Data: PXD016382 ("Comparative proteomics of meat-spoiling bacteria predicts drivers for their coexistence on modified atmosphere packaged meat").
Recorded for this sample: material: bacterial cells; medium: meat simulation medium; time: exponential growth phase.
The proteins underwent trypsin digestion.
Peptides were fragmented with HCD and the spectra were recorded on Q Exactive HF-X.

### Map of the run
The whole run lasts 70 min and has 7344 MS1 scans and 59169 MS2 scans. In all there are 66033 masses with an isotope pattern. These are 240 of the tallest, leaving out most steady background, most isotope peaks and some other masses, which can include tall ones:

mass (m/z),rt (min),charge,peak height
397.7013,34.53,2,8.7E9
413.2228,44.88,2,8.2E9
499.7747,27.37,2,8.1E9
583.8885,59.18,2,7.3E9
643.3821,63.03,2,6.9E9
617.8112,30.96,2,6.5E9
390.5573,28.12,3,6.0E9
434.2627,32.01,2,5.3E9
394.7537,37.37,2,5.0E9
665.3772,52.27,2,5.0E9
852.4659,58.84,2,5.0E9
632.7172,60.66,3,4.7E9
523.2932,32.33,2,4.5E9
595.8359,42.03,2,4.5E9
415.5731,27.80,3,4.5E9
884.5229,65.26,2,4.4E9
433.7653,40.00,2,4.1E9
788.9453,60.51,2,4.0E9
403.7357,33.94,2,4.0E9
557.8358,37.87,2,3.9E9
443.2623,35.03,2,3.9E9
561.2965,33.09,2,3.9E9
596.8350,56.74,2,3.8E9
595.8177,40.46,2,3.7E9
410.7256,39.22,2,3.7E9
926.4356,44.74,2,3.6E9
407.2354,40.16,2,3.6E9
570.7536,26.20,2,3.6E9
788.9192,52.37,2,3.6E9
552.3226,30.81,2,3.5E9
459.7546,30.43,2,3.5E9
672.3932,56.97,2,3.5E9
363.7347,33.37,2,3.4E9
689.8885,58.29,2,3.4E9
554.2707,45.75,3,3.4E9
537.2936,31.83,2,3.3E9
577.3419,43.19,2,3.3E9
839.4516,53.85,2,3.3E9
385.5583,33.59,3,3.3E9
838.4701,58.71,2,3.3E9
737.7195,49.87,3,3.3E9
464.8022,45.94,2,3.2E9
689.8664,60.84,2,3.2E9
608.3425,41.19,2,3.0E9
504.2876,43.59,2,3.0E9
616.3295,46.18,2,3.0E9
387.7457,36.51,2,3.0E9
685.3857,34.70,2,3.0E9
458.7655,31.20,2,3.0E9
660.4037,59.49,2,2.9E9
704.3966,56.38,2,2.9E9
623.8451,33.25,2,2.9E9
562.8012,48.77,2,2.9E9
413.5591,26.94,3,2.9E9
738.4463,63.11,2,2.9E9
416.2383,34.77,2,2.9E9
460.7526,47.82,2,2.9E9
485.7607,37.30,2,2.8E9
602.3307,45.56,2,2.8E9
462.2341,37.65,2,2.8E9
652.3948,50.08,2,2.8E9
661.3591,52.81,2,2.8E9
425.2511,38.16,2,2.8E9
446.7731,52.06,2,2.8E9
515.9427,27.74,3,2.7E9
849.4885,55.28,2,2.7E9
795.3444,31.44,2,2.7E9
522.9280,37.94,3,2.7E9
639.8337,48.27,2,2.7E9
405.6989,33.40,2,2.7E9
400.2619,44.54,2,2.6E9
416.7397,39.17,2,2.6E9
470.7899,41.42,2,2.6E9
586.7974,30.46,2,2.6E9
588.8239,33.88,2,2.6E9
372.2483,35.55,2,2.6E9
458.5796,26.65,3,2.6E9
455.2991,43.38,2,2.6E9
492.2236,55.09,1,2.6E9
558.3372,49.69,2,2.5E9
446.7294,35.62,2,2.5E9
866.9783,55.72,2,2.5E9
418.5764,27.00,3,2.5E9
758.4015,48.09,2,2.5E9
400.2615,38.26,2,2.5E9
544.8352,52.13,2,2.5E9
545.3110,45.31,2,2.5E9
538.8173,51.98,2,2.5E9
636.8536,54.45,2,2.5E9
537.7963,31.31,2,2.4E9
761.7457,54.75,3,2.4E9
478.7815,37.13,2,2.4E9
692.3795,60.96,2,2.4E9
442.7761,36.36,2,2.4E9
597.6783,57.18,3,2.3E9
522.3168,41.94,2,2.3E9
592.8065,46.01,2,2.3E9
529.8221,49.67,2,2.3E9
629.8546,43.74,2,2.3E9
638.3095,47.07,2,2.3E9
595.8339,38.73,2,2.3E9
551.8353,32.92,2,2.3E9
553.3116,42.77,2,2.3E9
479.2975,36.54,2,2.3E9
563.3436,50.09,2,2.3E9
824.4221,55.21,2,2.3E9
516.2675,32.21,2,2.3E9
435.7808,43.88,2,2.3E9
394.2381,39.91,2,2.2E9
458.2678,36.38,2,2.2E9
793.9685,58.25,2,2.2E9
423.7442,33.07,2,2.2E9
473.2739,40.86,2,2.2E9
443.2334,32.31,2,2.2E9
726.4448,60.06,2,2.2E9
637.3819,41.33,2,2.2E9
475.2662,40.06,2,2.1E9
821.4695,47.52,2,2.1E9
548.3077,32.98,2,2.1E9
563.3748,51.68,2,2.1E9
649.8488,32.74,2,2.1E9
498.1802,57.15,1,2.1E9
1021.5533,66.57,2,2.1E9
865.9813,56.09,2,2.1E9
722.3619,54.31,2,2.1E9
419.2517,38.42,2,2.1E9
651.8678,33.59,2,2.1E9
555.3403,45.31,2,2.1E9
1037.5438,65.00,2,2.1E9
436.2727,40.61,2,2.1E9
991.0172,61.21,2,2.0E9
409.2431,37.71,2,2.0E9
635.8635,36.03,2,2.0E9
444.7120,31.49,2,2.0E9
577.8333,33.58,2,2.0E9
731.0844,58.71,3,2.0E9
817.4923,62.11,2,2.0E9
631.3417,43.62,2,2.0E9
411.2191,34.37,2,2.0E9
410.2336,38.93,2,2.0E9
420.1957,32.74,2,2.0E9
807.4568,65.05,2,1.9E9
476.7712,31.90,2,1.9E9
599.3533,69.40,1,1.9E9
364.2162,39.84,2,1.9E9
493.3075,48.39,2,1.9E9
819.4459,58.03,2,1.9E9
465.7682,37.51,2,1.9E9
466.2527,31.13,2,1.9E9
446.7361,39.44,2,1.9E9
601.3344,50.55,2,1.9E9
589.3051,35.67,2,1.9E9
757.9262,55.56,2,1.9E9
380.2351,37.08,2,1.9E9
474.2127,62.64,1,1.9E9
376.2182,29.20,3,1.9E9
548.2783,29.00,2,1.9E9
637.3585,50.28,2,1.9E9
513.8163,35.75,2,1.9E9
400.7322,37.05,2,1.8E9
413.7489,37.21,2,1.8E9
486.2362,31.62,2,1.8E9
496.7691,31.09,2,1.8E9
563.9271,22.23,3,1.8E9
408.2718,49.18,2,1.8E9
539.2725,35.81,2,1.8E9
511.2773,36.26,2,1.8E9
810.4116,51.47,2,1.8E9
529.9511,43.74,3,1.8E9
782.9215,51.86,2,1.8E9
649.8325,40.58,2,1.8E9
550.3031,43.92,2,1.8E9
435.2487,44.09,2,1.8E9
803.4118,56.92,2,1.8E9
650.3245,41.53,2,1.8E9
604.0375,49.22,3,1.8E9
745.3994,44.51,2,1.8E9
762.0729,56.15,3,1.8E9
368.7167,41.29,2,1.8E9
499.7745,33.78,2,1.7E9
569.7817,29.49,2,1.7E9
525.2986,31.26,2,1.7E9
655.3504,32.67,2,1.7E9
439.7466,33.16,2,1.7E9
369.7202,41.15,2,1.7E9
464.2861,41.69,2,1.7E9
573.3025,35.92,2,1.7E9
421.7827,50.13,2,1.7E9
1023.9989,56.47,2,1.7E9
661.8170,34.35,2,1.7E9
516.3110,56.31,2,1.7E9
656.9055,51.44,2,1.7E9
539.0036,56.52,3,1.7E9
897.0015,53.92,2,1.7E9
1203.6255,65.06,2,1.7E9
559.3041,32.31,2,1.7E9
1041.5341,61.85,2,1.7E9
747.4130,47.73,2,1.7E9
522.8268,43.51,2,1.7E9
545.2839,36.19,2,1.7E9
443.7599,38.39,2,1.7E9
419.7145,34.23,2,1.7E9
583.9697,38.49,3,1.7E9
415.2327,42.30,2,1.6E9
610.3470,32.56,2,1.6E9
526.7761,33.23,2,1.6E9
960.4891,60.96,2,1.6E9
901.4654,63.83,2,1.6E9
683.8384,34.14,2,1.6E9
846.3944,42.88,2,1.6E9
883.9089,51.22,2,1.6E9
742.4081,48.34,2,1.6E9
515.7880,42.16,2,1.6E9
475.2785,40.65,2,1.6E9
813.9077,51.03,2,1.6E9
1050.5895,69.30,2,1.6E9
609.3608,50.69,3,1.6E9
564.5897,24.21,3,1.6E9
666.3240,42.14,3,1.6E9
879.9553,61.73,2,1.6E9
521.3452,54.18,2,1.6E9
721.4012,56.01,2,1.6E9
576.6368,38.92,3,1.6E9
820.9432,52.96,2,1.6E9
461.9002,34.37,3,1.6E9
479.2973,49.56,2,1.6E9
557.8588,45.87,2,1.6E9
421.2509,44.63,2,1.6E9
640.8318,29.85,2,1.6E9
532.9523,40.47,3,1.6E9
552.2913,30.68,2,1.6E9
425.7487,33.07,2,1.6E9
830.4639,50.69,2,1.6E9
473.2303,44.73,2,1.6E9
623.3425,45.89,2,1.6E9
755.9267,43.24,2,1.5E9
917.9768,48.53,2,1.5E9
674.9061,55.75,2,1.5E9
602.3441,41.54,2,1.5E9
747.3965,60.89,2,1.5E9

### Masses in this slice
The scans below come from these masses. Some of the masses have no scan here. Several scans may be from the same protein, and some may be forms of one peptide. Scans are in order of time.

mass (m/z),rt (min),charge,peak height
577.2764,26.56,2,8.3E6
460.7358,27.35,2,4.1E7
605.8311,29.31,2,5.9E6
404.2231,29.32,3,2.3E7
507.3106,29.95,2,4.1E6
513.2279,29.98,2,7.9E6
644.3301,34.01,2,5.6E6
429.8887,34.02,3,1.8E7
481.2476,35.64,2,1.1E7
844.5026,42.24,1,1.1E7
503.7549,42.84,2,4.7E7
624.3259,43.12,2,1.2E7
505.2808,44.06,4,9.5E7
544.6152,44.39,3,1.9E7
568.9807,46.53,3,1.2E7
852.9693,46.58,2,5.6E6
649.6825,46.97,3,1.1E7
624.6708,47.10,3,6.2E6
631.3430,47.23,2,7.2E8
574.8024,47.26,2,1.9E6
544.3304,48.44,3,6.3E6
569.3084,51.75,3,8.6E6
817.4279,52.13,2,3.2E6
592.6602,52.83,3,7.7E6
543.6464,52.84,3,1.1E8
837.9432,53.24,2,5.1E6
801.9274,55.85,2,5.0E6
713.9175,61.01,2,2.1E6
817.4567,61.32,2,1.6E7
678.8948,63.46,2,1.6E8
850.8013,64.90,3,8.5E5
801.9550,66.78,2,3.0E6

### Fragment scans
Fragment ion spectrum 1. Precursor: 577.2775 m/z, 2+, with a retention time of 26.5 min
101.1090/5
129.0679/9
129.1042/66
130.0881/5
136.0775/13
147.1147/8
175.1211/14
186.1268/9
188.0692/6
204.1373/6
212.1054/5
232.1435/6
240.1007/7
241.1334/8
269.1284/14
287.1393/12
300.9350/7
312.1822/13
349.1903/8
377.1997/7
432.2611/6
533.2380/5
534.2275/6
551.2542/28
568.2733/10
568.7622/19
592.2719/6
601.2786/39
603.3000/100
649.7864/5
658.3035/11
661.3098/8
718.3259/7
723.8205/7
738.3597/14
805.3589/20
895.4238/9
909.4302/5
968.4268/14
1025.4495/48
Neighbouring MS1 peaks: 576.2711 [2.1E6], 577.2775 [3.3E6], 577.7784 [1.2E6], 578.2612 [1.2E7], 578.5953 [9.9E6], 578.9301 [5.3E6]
Interpretation: KGYSDPEMAR (very strong, 99%)
Fragment matches: a1 = 101.1090, immonium Y = 136.0775, y1 = 175.1211, b2 = 186.1268, b3 = 349.1903, y3 = 377.1997, b5-H2O = 533.2380, b5-NH3 = 534.2275, b5 = 551.2542, precursor-H2O²⁺ = 568.2733, precursor-NH3²⁺ = 568.7622, y5 = 603.3000, y6 = 718.3259, y7 = 805.3589, y8 = 968.4268, y9 = 1025.4495

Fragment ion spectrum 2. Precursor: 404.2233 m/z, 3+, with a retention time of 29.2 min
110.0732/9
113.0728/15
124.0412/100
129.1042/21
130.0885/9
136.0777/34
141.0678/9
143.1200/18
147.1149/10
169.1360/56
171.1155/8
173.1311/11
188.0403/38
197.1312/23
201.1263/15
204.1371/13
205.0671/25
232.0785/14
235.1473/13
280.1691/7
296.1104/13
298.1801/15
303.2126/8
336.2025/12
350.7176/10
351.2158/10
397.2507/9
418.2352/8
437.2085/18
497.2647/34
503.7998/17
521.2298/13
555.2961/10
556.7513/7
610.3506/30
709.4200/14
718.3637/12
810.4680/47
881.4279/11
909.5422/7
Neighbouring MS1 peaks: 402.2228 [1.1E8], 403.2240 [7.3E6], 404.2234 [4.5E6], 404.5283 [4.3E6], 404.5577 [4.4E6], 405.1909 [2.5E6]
Interpretation: GM(+15.99)PVTVIGHQR (very strong, 99%)
Fragment matches: immonium H = 110.0732, b2-CH4SO = 141.0678, b2 = 205.0671, internal PVT-H2O = 280.1691, internal PVT = 298.1801, y9³⁺ = 336.2025, internal PVTV = 397.2507, y4 = 497.2647, y9²⁺ = 503.7998, y5 = 610.3506, y6 = 709.4200, y7 = 810.4680, y8 = 909.5422
Probable co-eluting peptide: VAC(+57.02)YYHDVGK, charge 3, m/z 404.53; its peaks: y1 = 147.1149, b2 = 171.1155, y2 = 204.1371, y4 = 418.2352, y5 = 555.2961, y6 = 718.3637, y7 = 881.4279

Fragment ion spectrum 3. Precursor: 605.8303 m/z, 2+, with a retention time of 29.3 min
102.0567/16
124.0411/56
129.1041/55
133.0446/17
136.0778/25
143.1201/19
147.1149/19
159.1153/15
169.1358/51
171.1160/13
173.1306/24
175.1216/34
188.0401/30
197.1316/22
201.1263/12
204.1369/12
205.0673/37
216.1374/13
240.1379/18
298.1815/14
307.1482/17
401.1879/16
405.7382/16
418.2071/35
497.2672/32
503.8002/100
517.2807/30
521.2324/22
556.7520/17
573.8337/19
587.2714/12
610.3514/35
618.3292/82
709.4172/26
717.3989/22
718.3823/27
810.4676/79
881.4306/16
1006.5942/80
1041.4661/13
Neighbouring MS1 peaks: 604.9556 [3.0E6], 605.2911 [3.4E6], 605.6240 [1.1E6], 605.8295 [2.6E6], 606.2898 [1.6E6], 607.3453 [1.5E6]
Same neutral mass as scan 2, in a different charge state and at about the same time. Shared peaks include scan 2's b2, y4, y5, y6, y7 and y9²⁺.
Interpretation: GM(+15.99)PVTVIGHQR (very strong, 99%)
Fragment matches: y1 = 175.1216, b2 = 205.0673, internal PVT = 298.1815, b4 = 401.1879, y7²⁺ = 405.7382, y4 = 497.2672, y9²⁺ = 503.8002, precursor-CH4SO²⁺ = 573.8337, y5 = 610.3514, y6 = 709.4172, y7 = 810.4676, y9 = 1006.5942
Probable co-eluting peptide: SKEQYEEDSVTVQDR, charge 3, m/z 604.96; its peaks: b2 = 216.1374, y3 = 418.2071, y4 = 517.2807, y5 = 618.3292, y6 = 717.3989

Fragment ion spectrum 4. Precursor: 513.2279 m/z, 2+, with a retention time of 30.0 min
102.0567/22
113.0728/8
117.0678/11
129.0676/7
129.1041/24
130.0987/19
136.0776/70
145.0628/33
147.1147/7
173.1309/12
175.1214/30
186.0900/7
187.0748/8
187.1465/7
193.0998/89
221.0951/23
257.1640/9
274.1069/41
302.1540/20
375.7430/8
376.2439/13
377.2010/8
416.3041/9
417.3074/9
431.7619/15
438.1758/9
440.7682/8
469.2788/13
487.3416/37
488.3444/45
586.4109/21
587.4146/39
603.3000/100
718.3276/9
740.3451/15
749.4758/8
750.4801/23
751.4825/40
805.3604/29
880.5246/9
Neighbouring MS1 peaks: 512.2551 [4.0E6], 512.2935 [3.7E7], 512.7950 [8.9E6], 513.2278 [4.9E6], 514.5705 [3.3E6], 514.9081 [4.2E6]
Compared with scan 1, the neutral mass is about 128.10 Da lighter. The peaks in common include scan 1's y1, y3, y5, y6 and y7. Shifted by that mass: that scan's b3 to 221.0951 (b2 here).
Interpretation: GYSDPEMAR (very strong, 99%)
Fragment matches: immonium E = 102.0567, immonium Y = 136.0776, y1 = 175.1214, a2 = 193.0998, b2 = 221.0951, y5²⁺ = 302.1540, y3 = 377.2010, y5 = 603.3000, y6 = 718.3276, y7 = 805.3604
Probable co-eluting peptide: SGEYVALKR, charge 2, m/z 511.79; its peaks: b2 = 145.0628, b3 = 274.1069, y3 = 416.3041, y4 = 487.3416, y5 = 586.4109, y6 = 749.4758

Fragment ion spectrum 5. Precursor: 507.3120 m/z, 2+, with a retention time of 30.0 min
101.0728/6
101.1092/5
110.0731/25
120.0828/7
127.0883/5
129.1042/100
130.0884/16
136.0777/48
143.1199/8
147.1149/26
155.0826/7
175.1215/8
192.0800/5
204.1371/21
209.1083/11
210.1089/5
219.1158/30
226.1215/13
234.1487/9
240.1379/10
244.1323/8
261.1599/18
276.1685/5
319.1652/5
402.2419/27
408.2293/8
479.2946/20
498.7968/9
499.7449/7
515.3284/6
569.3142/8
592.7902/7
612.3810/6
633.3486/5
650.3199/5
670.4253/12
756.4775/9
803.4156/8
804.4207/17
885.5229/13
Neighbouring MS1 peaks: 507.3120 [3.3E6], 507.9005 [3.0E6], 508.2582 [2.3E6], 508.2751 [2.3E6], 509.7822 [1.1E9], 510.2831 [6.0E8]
Interpretation: KEIQIPASK (very strong, 99%)
Fragment matches: immonium Q = 101.0728, a1 = 101.1092, y1-H2O = 129.1042, y1-NH3 = 130.0884, y1 = 147.1149, y2 = 234.1487, b2-H2O = 240.1379, y4 = 402.2419, precursor-NH3²⁺ = 498.7968, y5 = 515.3284, b5 = 612.3810, y7 = 756.4775, y8 = 885.5229

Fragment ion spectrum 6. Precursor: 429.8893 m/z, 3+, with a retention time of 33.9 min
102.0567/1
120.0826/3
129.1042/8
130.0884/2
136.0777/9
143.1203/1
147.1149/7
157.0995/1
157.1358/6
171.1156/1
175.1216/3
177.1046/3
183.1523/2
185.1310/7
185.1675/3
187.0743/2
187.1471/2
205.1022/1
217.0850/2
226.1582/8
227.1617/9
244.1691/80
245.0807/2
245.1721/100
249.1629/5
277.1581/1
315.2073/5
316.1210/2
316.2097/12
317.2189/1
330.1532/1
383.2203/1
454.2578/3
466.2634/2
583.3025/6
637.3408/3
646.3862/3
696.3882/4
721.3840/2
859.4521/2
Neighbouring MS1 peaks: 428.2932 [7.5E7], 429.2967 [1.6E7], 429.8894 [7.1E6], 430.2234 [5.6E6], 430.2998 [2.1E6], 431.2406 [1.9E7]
Interpretation: IADEYIEAHAR (strong, 90%)
Fragment matches: immonium E = 102.0567, immonium Y = 136.0777, a2 = 157.1358, y1 = 175.1216, b2 = 185.1310, y3 = 383.2203, y4 = 454.2578, y5 = 583.3025, y6 = 696.3882, y7 = 859.4521

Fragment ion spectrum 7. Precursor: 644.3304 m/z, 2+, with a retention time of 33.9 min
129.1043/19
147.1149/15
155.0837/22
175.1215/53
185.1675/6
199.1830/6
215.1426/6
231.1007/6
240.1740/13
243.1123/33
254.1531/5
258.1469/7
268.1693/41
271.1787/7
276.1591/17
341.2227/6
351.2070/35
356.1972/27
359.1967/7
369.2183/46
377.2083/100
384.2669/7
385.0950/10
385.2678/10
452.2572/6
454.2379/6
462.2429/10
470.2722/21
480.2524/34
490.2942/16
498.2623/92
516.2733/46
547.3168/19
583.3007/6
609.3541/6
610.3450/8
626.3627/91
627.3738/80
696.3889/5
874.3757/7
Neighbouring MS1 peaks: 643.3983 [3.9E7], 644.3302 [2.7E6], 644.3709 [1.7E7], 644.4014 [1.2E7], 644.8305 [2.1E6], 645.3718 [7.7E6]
Same neutral mass as scan 6, in a different charge state and at about the same time. Recurring here: that scan's y1, y5 and y6.
Interpretation: IADEYIEAHAR (strong, 90%)
Fragment matches: y1 = 175.1215, y5 = 583.3007, y6 = 696.3889

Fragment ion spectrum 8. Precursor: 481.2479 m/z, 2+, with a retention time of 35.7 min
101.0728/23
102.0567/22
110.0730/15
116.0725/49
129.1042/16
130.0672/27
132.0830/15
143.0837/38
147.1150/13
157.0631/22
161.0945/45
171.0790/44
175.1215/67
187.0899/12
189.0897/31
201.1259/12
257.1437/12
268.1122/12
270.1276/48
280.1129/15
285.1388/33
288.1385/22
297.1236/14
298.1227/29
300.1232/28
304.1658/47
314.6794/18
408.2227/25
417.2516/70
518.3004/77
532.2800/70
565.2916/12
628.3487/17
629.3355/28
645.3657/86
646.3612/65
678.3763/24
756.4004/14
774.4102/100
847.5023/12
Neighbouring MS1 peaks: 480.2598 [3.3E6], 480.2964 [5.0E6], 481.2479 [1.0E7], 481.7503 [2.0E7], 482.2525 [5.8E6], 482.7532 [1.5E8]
Interpretation: EWQTIER (very strong, 99%)
Fragment matches: immonium Q = 101.0728, a1 = 102.0567, y1 = 175.1215, a2 = 288.1385, b2-H2O = 298.1227, y2 = 304.1658, y5-H2O²⁺ = 314.6794, y3 = 417.2516, y4 = 518.3004, y5-H2O = 628.3487, y5-NH3 = 629.3355, y5 = 646.3612

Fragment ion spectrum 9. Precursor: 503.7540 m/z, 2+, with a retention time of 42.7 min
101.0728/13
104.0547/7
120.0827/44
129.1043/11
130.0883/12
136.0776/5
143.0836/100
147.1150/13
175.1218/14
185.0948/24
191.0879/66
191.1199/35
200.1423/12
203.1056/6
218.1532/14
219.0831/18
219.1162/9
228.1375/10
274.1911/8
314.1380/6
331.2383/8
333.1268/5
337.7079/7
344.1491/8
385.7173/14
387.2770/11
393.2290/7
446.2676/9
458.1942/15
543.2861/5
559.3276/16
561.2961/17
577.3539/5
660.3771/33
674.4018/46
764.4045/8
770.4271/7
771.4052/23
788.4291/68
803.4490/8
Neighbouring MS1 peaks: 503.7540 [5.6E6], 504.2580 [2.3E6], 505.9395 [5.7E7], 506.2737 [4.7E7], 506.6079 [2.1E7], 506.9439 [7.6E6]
Interpretation: SMNLDDIAK (very strong, 99%)
Fragment matches: immonium M = 104.0547, y1-H2O = 129.1043, y1-NH3 = 130.0883, y1 = 147.1150, a2 = 191.0879, y2-H2O = 200.1423, y2 = 218.1532, b2 = 219.0831, y3 = 331.2383, b3 = 333.1268, internal LDD = 344.1491, y4 = 446.2676, internal NLDD = 458.1942, y5-H2O = 543.2861, y5 = 561.2961, y7-NH3 = 771.4052, y7 = 788.4291

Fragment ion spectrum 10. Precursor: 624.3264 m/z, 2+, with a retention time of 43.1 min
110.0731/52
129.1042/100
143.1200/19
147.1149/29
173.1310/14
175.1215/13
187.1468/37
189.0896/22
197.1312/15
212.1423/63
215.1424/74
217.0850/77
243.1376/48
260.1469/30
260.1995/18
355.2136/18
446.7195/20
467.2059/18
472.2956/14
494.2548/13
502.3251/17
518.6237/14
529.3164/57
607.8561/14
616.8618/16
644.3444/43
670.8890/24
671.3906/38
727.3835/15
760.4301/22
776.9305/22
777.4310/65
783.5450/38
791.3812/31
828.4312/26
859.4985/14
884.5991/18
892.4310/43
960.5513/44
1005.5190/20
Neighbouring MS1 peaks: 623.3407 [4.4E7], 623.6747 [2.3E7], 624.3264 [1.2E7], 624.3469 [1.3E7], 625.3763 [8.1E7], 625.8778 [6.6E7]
Interpretation: ELLTM(+15.99)DGPSLR (very strong, 99%)
Fragment matches: y1 = 175.1215, a2 = 215.1424, b2 = 243.1376, y8²⁺ = 446.7195, y4 = 472.2956, y9-H2O²⁺ = 494.2548, y5 = 529.3164, y6 = 644.3444, y7-CH4SO = 727.3835, y7 = 791.3812, y8-CH4SO = 828.4312, y8 = 892.4310, y9 = 1005.5190

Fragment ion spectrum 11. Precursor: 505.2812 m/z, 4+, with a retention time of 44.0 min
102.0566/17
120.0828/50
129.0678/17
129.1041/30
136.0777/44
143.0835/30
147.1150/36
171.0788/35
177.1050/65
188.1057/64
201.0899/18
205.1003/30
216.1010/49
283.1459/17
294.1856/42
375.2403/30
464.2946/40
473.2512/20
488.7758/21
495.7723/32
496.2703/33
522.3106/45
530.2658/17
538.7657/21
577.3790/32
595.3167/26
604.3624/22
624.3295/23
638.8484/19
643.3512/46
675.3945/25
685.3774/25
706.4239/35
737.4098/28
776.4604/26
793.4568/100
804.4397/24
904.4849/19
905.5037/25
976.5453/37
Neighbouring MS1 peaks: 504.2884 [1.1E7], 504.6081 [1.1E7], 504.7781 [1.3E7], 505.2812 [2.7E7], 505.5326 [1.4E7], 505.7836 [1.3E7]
Interpretation: ANKTDLVNSVAEATELSKK (strong, 90%)
Fragment matches: immonium E = 102.0566, y1-H2O = 129.1041, y1 = 147.1150, y9²⁺ = 488.7758, b5 = 530.2658, y12²⁺ = 638.8484, b6 = 643.3512, y7 = 776.4604, y8 = 905.5037, y9 = 976.5453
Probable co-eluting peptide: NTSEIGIFK, charge 2, m/z 504.78; its peaks: b2 = 216.1010, y2 = 294.1856, y4 = 464.2946, y5 = 577.3790, y6 = 706.4239, y7 = 793.4568

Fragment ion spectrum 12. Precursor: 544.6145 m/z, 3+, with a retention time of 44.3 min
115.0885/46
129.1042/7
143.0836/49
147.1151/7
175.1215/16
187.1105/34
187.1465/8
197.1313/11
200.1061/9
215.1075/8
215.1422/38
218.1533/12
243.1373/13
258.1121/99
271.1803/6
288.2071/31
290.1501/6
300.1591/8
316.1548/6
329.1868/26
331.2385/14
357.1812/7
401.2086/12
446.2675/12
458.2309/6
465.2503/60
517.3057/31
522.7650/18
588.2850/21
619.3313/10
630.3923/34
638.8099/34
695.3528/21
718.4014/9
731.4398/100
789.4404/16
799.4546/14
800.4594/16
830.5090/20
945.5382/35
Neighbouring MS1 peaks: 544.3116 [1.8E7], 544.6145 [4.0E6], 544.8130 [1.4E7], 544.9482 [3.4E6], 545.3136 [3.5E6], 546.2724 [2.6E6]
Compared with scan 10, the neutral mass is about 384.18 Da heavier. The peaks in common include that scan's b2 and y1. Shifted by that mass, divided by the ion's charge: that scan's y8²⁺ to 638.8099 (y11²⁺ here).
Interpretation: ELLTMDGPSLREDR (very strong, 99%)
Fragment matches: y1 = 175.1215, a2 = 215.1422, b2 = 243.1373, y2 = 290.1501, y8²⁺ = 465.2503, y9²⁺ = 522.7650, y10²⁺ = 588.2850, y11²⁺ = 638.8099, y12²⁺ = 695.3528
Probable co-eluting peptide: AADVTIADIAK, charge 2, m/z 544.31; its peaks: b2 = 143.0836, y1 = 147.1151, y2 = 218.1533, b3 = 258.1121, y3 = 331.2385, b4 = 357.1812, y4 = 446.2675, b5 = 458.2309, y5 = 517.3057, y6 = 630.3923, y7 = 731.4398, y8 = 830.5090, y9 = 945.5382

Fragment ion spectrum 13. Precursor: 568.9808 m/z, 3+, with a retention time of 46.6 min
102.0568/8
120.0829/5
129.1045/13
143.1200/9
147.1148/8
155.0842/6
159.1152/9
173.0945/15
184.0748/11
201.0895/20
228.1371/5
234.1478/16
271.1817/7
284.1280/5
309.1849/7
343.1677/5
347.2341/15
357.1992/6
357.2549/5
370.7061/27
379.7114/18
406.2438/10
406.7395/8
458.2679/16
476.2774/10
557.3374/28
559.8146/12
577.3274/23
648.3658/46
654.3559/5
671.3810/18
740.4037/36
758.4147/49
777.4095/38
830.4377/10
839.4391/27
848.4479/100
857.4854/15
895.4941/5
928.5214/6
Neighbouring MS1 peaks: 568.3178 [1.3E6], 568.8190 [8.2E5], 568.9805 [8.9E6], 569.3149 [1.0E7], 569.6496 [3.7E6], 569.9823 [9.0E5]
Interpretation: KTDLVNSVAEATELSK (very strong, 99%)
Fragment matches: immonium E = 102.0568, y1-H2O = 129.1045, y1 = 147.1148, b3²⁺ = 173.0945, internal AE = 201.0895, y2 = 234.1478, y3 = 347.2341, b7-H2O²⁺ = 370.7061, b7²⁺ = 379.7114, b4 = 458.2679, y4 = 476.2774, b5 = 557.3374, y5 = 577.3274, y6 = 648.3658, b6-NH3 = 654.3559, b6 = 671.3810, b7-H2O = 740.4037, b7 = 758.4147, y7 = 777.4095, y8-H2O = 830.4377, y8 = 848.4479, b8 = 857.4854, b9 = 928.5214

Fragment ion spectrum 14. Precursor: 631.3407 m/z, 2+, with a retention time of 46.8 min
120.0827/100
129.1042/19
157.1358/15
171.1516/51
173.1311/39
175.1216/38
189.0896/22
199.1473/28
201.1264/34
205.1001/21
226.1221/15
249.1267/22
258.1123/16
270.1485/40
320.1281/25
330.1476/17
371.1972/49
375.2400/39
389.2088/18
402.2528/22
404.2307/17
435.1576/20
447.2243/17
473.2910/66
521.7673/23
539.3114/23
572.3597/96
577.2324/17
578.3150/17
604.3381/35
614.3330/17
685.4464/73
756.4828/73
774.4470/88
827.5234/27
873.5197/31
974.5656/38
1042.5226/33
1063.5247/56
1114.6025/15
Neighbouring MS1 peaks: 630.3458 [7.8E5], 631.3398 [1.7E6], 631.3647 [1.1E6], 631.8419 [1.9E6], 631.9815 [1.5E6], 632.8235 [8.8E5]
Interpretation: FGDDAAIVGGIAR (very strong, 99%)
Fragment matches: immonium F = 120.0827, y1 = 175.1216, b2 = 205.1001, internal DAA = 258.1123, b3 = 320.1281, internal DAAI = 371.1972, b4 = 435.1576, y5 = 473.2910, y6 = 572.3597, b6 = 577.2324, y7 = 685.4464, y8 = 756.4828, y9 = 827.5234, y12 = 1114.6025
Probable co-eluting peptide: STVTVGLGDALTK, charge 2, m/z 631.36; its peaks: b2 = 189.0896, b4 = 389.2088, y6 = 604.3381, y8 = 774.4470, y9 = 873.5197, y10 = 974.5656

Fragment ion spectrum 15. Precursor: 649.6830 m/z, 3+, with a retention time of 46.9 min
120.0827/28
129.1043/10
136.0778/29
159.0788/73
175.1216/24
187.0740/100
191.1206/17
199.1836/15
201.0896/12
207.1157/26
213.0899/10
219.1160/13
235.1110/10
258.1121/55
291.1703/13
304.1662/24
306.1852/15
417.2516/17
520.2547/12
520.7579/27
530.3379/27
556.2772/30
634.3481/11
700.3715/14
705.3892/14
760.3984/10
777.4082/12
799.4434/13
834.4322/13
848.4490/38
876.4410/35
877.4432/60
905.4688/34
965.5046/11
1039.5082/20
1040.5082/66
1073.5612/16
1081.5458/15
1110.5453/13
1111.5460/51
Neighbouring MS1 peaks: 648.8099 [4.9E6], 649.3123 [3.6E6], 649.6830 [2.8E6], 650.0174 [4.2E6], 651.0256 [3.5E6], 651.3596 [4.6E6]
Interpretation: none found

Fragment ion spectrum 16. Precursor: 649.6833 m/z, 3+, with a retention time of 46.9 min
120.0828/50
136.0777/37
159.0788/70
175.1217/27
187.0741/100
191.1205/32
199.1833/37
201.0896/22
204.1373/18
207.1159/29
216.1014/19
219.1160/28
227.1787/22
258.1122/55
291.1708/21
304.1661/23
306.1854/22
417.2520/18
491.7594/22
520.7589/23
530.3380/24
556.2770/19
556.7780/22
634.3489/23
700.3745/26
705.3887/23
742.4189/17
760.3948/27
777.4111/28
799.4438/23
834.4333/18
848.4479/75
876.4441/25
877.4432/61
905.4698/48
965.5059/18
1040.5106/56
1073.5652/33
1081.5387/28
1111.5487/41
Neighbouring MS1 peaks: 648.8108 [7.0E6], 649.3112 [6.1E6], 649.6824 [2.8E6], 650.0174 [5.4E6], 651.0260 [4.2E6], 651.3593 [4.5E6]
Interpretation: no reliable match

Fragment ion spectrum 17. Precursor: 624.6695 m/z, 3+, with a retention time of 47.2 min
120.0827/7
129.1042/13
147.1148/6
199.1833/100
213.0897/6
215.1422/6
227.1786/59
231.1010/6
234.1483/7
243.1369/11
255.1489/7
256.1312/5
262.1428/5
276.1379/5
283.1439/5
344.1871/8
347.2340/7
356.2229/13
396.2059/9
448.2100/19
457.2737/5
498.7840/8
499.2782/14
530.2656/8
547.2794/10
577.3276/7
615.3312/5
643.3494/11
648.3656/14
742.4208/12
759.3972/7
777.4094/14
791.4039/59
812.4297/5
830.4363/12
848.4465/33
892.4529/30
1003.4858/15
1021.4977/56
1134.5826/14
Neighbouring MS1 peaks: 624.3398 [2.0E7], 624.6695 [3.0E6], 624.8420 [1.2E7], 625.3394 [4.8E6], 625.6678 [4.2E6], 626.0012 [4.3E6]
Interpretation: unknown

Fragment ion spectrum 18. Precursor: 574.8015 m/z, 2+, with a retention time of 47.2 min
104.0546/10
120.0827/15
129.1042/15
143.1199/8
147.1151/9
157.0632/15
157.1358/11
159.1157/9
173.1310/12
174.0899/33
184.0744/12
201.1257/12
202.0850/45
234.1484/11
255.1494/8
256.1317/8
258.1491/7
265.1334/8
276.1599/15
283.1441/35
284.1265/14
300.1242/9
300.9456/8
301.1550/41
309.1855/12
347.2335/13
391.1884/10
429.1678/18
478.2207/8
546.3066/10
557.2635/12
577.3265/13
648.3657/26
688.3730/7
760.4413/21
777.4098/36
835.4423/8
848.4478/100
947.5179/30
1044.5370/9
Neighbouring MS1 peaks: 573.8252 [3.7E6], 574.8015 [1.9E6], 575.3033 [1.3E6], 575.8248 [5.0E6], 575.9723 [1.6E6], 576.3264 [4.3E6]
Against scan 13, the neutral mass is about 556.33 Da lighter. Recurring here: scan 13's y1, y2, y3, y5, y6, y7 and y8. Shifted by that mass: that scan's b7 to 202.0850 (b2 here), b8 to 301.1550 (b3 here).
Interpretation: NSVAEATELSK (very strong, 99%)
Fragment matches: y1-H2O = 129.1042, y1 = 147.1151, internal LS-CO = 173.1310, a2 = 174.0899, b2-H2O = 184.0744, internal LS = 201.1257, b2 = 202.0850, y2 = 234.1484, internal SVA = 258.1491, b3-H2O = 283.1441, b3-NH3 = 284.1265, b3 = 301.1550, y3 = 347.2335, y5 = 577.3265, y6 = 648.3657, y7 = 777.4098, y8 = 848.4478, y9 = 947.5179

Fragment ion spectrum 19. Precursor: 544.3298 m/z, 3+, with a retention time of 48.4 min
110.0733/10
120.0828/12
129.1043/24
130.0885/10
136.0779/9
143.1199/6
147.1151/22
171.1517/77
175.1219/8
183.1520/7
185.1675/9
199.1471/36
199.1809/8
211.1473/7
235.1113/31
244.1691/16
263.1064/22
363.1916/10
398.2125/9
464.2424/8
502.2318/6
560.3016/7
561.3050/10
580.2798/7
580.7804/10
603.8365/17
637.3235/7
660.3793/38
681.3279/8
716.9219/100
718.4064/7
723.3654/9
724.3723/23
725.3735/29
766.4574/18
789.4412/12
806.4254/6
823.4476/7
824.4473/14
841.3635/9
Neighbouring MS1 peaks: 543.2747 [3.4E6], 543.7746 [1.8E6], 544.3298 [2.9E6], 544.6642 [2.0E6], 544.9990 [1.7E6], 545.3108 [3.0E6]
Interpretation: VVILQRPTFLTSEK (very strong, 99%)
Fragment matches: immonium F = 120.0828, y1-H2O = 129.1043, y1-NH3 = 130.0885, y1 = 147.1151, a2 = 171.1517, b2 = 199.1471, y3 = 363.1916, y4 = 464.2424, y5-NH3 = 560.3016, y10²⁺ = 603.8365, y11²⁺ = 660.3793, y12²⁺ = 716.9219, y13²⁺ = 766.4574

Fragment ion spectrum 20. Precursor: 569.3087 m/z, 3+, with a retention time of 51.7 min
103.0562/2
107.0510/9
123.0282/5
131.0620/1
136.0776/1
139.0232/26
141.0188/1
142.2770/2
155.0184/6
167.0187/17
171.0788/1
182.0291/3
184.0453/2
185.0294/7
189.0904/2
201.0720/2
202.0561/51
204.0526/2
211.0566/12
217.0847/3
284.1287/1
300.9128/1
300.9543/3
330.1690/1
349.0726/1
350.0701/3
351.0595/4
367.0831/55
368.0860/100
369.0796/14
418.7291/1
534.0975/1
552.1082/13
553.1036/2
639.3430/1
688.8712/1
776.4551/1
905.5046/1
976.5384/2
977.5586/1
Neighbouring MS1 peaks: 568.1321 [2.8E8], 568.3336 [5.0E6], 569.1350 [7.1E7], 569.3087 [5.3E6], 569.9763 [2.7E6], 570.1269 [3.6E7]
Compared with scan 11, the neutral mass is about 312.19 Da lighter. Shared peaks include that scan's y7, y8 and y9.
Interpretation: TDLVN(+0.98)SVAEATELSKK (moderate, 80%) / something unlisted (very weak, 20%)
Fragment matches: a2 = 189.0904, b2 = 217.0847, b3 = 330.1690, y12²⁺ = 639.3430, y13²⁺ = 688.8712, y7 = 776.4551, y8 = 905.5046, y9 = 976.5384

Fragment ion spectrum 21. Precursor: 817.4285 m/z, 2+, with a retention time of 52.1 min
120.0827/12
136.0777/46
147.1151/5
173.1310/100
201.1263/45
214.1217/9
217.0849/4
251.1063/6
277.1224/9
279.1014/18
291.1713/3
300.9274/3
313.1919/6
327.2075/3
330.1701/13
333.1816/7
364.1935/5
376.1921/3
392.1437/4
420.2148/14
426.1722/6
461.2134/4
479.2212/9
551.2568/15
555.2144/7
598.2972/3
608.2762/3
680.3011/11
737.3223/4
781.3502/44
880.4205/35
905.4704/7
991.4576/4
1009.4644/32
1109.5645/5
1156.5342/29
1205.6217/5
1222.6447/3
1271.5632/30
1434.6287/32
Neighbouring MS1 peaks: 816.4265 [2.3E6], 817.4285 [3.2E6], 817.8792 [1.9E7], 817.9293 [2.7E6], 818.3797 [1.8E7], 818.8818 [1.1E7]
Interpretation: TDLVNSVAEATE(+57.02)LSK (very weak, 15%) / TDLVNSVAE(+57.02)ATELSK (very weak, 15%) / something unlisted (moderate, 70%)
Too few site-determining ions to place the modification firmly.
Fragment matches for the leading candidate: y1 = 147.1151, b2 = 217.0849, b3 = 330.1701, y8 = 905.4704, y11 = 1205.6217

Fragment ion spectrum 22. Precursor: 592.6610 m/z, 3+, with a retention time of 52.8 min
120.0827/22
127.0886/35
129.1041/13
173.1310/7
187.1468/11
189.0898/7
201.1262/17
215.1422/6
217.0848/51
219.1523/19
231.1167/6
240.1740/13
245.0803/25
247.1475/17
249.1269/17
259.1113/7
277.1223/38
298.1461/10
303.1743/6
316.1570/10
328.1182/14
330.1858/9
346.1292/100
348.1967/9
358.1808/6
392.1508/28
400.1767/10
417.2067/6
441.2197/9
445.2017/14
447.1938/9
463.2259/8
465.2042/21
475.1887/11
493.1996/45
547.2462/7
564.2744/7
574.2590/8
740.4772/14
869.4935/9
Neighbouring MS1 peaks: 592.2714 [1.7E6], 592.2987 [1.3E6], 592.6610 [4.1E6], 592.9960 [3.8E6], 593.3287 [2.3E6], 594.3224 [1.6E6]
Interpretation: M(+15.99)GADLQFEKPILELR (weak, 60%) / something unlisted (weak, 40%)
Fragment matches: immonium F = 120.0827, y6 = 740.4772

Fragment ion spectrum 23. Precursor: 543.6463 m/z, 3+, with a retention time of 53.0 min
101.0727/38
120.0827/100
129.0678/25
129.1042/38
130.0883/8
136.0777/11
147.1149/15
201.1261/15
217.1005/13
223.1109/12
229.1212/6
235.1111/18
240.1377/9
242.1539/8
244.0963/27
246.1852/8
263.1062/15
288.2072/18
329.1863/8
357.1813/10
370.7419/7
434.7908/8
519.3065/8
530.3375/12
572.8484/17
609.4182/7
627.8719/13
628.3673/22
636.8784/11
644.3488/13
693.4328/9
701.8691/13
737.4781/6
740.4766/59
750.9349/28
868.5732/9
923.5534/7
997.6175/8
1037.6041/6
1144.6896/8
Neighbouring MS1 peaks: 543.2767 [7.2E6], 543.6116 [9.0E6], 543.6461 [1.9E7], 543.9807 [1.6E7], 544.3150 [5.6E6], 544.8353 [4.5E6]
Interpretation: GADLQFEKPILELR (very strong, 99%)
Fragment matches: a2 = 101.0727, immonium F = 120.0827, b2 = 129.0678, internal DL-CO = 201.1261, internal DL = 229.1212, internal LQ = 242.1539, b3 = 244.0963, y2 = 288.2072, a4 = 329.1863, b4 = 357.1813, y6²⁺ = 370.7419, y7²⁺ = 434.7908, y4 = 530.3375, y9²⁺ = 572.8484, y10-H2O²⁺ = 627.8719, y10-NH3²⁺ = 628.3673, y10²⁺ = 636.8784, y6 = 740.4766, y12²⁺ = 750.9349, y7 = 868.5732, y8 = 997.6175, y9 = 1144.6896

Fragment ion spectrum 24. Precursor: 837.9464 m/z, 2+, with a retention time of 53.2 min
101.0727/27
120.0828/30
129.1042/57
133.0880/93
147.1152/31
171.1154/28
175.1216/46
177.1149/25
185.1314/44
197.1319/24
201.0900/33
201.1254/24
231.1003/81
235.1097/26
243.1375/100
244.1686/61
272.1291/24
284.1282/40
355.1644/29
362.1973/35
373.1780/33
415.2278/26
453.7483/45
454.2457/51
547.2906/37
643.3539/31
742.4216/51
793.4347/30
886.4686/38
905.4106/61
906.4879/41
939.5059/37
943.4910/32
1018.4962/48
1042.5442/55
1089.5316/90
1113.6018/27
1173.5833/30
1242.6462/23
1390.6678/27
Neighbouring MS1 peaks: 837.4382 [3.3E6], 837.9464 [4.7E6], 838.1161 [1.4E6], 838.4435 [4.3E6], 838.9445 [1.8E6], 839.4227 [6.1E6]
Interpretation: ANKTDLVNSVAEATEL (strong, 90%)
Fragment matches: y2-H2O = 243.1375, internal AEA = 272.1291, y3 = 362.1973, internal AEAT = 373.1780, b4 = 415.2278, b6 = 643.3539, b7 = 742.4216, b9 = 943.4910, b10 = 1042.5442, b11 = 1113.6018, b12 = 1242.6462

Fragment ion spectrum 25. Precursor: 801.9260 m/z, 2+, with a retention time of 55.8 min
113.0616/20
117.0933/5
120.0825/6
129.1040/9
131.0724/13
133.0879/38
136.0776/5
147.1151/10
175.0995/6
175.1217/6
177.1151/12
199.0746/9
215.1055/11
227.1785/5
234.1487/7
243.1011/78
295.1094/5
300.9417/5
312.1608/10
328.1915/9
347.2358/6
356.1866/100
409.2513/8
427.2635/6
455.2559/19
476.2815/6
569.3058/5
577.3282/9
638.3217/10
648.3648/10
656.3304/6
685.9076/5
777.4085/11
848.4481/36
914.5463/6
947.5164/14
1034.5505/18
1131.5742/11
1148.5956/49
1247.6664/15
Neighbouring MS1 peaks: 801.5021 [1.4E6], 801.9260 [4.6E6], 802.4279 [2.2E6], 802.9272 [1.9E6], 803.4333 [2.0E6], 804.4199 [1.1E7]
Against scan 13, the neutral mass is about 102.08 Da lighter. Shared peaks include that scan's y1, y2, y3, y4, y5, y6, y7 and y8. Moved by the same mass: that scan's b4 to 356.1866 (b3 here), b5 to 455.2559 (b4 here), b6 to 569.3058 (b5 here), b7 to 656.3304 (b6 here).
Interpretation: (+26.02)-TDLVNSVAEATELSK (strong, 90%)
Fragment matches: y1-H2O = 129.1040, y1 = 147.1151, a2 = 215.1055, y2 = 234.1487, b2 = 243.1011, a3 = 328.1915, y3 = 347.2358, b3 = 356.1866, a4 = 427.2635, b4 = 455.2559, y4 = 476.2815, b5 = 569.3058, y5 = 577.3282, b6-H2O = 638.3217, y6 = 648.3648, b6 = 656.3304, y7 = 777.4085, y8 = 848.4481, y9 = 947.5164, y10 = 1034.5505, y11-NH3 = 1131.5742, y11 = 1148.5956, y12 = 1247.6664

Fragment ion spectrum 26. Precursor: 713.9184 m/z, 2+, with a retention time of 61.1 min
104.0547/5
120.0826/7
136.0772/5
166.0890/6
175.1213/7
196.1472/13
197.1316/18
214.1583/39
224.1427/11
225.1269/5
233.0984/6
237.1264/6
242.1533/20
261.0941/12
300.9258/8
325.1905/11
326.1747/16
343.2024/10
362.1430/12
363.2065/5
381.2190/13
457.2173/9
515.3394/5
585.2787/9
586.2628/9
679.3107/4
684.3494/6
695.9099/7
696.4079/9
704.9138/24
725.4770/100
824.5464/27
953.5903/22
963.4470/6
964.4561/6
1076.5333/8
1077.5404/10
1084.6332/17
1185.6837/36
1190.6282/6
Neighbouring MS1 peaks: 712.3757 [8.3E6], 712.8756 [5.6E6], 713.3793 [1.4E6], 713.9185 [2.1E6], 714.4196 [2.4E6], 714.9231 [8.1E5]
Interpretation: QLTMEVPILNLR (very strong, 99%)
Fragment matches: immonium M = 104.0547, y1 = 175.1213, internal VP = 197.1316, a2 = 214.1583, b2-H2O = 224.1427, b2-NH3 = 225.1269, internal TM = 233.0984, b2 = 242.1533, internal ME = 261.0941, b3-H2O = 325.1905, b3-NH3 = 326.1747, b3 = 343.2024, internal TME = 362.1430, b4-NH3 = 457.2173, y4 = 515.3394, b5-H2O = 585.2787, b5-NH3 = 586.2628, b6-H2O = 684.3494, precursor-H2O²⁺ = 704.9138, y6 = 725.4770, y7 = 824.5464, y8 = 953.5903, y9 = 1084.6332, y10 = 1185.6837

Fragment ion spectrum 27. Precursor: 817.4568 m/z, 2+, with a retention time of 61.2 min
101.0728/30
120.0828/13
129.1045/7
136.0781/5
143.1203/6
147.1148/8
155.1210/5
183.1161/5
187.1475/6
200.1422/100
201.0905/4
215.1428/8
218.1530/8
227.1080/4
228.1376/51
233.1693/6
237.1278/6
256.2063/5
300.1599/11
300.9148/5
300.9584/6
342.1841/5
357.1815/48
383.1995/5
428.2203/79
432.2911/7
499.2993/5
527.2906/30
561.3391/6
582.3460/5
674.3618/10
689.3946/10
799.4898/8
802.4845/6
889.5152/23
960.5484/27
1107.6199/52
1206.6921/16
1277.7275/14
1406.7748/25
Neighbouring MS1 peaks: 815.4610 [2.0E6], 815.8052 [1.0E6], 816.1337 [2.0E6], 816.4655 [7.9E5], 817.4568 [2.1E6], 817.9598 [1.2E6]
Interpretation: (+57.02)-AVEAVFASIQETLAK (moderate, 75%) / something unlisted (very weak, 25%)
Fragment matches: a1 = 101.0728, immonium F = 120.0828, y1-H2O = 129.1045, y1 = 147.1148, internal TL-CO = 187.1475, a2 = 200.1422, internal EA = 201.0905, internal TL = 215.1428, y2 = 218.1530, b2 = 228.1376, internal VEA = 300.1599, b3 = 357.1815, b4 = 428.2203, y4 = 432.2911, b5 = 527.2906, b6 = 674.3618, y6 = 689.3946, y7 = 802.4845, y8 = 889.5152, y9 = 960.5484, y10 = 1107.6199, y11 = 1206.6921, y12 = 1277.7275, y13 = 1406.7748

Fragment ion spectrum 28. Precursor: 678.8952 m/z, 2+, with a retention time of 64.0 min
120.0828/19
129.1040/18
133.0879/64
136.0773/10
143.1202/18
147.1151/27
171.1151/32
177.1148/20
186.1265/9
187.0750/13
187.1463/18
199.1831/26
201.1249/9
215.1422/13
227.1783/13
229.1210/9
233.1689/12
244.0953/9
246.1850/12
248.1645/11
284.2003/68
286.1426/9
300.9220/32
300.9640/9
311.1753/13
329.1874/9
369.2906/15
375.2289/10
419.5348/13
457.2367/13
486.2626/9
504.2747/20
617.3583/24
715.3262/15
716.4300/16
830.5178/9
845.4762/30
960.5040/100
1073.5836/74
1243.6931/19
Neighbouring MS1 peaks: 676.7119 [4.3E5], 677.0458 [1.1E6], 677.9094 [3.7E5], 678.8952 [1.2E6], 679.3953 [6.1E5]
Interpretation: LGIIDEVIEEVK (very strong, 99%)
Fragment matches: y1-H2O = 129.1040, a2 = 143.1202, y1 = 147.1151, b2 = 171.1151, internal II-CO = 199.1831, internal ID-CO = 201.1249, internal II = 227.1783, internal ID = 229.1210, y2 = 246.1850, b3 = 284.2003, y3 = 375.2289, internal IDEV = 457.2367, y4-H2O = 486.2626, y4 = 504.2747, y5 = 617.3583, y6 = 716.4300, y7 = 845.4762, y8 = 960.5040, y9 = 1073.5836, y11 = 1243.6931

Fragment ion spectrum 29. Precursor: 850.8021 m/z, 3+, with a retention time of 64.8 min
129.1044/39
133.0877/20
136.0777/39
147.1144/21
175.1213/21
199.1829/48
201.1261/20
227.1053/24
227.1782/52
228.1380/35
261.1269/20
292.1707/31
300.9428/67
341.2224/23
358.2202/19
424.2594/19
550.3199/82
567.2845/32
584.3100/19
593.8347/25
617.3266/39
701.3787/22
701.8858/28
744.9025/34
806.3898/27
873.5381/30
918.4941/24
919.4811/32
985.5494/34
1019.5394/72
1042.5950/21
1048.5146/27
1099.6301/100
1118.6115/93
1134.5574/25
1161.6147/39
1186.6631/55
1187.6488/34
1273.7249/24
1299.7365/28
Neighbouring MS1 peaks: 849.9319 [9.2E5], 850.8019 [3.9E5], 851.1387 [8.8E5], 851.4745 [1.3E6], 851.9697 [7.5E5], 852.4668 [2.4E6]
Interpretation: ILMLENSTYSVISPESGAVILWK (strong, 90%)
Fragment matches: y1-H2O = 129.1044, immonium Y = 136.0777, y1 = 147.1144, a2 = 199.1829, b2 = 227.1782, b3 = 358.2202, y10²⁺ = 550.3199, y11²⁺ = 593.8347, y8 = 873.5381, y9-NH3 = 985.5494, b9-NH3 = 1048.5146, y10 = 1099.6301, b10-H2O = 1134.5574, y11 = 1186.6631, y12 = 1299.7365
Probable co-eluting peptide: NLLTVLELANEM(+15.99)VAR, charge 2, m/z 851.48; its peaks: y1 = 175.1213, b2 = 228.1380, b3 = 341.2224, y7 = 806.3898, y8 = 919.4811, y10 = 1161.6147

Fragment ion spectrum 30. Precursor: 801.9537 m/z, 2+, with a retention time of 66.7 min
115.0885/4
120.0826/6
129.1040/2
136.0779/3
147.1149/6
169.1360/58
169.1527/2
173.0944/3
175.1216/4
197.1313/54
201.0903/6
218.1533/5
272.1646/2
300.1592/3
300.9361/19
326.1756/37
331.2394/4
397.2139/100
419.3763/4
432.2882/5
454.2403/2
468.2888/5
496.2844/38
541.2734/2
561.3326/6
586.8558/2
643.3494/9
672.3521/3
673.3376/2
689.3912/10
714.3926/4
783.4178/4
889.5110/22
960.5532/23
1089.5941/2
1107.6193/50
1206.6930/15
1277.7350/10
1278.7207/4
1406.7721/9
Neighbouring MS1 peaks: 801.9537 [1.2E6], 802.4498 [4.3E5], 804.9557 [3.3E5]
Interpretation: (+26.02)-AVEAVFASIQETLAK (strong, 90%)
Fragment matches: immonium F = 120.0826, y1-H2O = 129.1040, y1 = 147.1149, a2 = 169.1360, internal EA-CO = 173.0944, b2 = 197.1313, internal EA = 201.0903, y2 = 218.1533, internal ASI = 272.1646, internal VEA = 300.1592, b3 = 326.1756, y3 = 331.2394, b4 = 397.2139, y4 = 432.2882, a5 = 468.2888, b5 = 496.2844, y5 = 561.3326, b6 = 643.3494, y6 = 689.3912, b7 = 714.3926, b8-H2O = 783.4178, y8 = 889.5110, y9 = 960.5532, y10 = 1107.6193, y11 = 1206.6930, y12 = 1277.7350, y13 = 1406.7721

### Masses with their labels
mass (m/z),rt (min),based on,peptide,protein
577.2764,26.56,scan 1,KGYSDPEMAR,DNA polymerase III subunit delta (A0A1D2KIY1)
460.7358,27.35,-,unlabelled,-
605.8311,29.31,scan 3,GM(+15.99)PVTVIGHQR,accA
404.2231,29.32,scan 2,GM(+15.99)PVTVIGHQR,accA
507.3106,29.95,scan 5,KEIQIPASK,hbs
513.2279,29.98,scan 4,GYSDPEMAR,DNA polymerase III subunit delta (A0A1D2KIY1)
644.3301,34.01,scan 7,IADEYIEAHAR,Ribosome-dependent mRNA endonuclease (A0A1D2LCW6)
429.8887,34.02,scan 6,IADEYIEAHAR,Ribosome-dependent mRNA endonuclease (A0A1D2LCW6)
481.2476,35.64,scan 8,EWQTIER,DNA polymerase III subunit delta (A0A1D2KIY1)
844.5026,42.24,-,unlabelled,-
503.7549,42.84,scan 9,SMNLDDIAK,YceG-like family protein (A0A1D2KV89)
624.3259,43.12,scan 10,ELLTM(+15.99)DGPSLR,accA
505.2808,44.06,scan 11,ANKTDLVNSVAEATELSKK,hbs
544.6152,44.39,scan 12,ELLTMDGPSLREDR,accA
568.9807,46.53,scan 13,KTDLVNSVAEATELSK,hbs
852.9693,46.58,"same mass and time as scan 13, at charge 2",KTDLVNSVAEATELSK,hbs
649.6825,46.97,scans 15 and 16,unlabelled,-
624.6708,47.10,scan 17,unlabelled,-
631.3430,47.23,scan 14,FGDDAAIVGGIAR,accA
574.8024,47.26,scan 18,NSVAEATELSK,hbs
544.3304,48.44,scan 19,VVILQRPTFLTSEK,DNA polymerase III subunit delta (A0A1D2KIY1)
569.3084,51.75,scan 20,TDLVN(+0.98)SVAEATELSKK (uncertain),"hbs, if the peptide is right"
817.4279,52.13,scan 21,TDLVNSVAEATE(+57.02)LSK (only a guess),"hbs, if the peptide is right"
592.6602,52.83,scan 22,M(+15.99)GADLQFEKPILELR (uncertain),"accA, if the peptide is right"
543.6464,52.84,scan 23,GADLQFEKPILELR,accA
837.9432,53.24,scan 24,ANKTDLVNSVAEATEL,hbs
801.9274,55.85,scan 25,(+26.02)-TDLVNSVAEATELSK,hbs
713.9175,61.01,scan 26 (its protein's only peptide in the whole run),QLTMEVPILNLR,lmrB (rests on one peptide)
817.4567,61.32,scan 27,(+57.02)-AVEAVFASIQETLAK (uncertain),"hbs, if the peptide is right"
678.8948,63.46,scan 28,LGIIDEVIEEVK,accA
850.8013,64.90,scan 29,ILMLENSTYSVISPESGAVILWK,accA
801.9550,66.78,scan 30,(+26.02)-AVEAVFASIQETLAK,hbs

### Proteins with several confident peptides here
- Scans 1, 4, 8 and 19: 4 peptides of DNA polymerase III subunit delta (BTBSAS_110020, A0A1D2KIY1). These scans cover residues 4-10, 76-89 and 267-276 of its 334 residues.
- Scans 2, 3, 10, 12, 14, 23, 28 and 29: 7 peptides of Acetyl-coenzyme A carboxylase carboxyl transferase subunit alpha (accA, A0A1D2LE85). These scans cover residues 2-15, 91-103, 106-116, 213-235, 257-268 and 292-305 of its 318 residues. Scan 22 may belong here too.
- Scans 5, 11, 13, 18, 24, 25 and 30: 7 peptides of HU family DNA-binding protein (hbs, A0A1D2JWY2). These scans cover residues 2-20, 25-39 and 68-76 of its 91 residues. Scans 20, 21 and 27 may belong here too.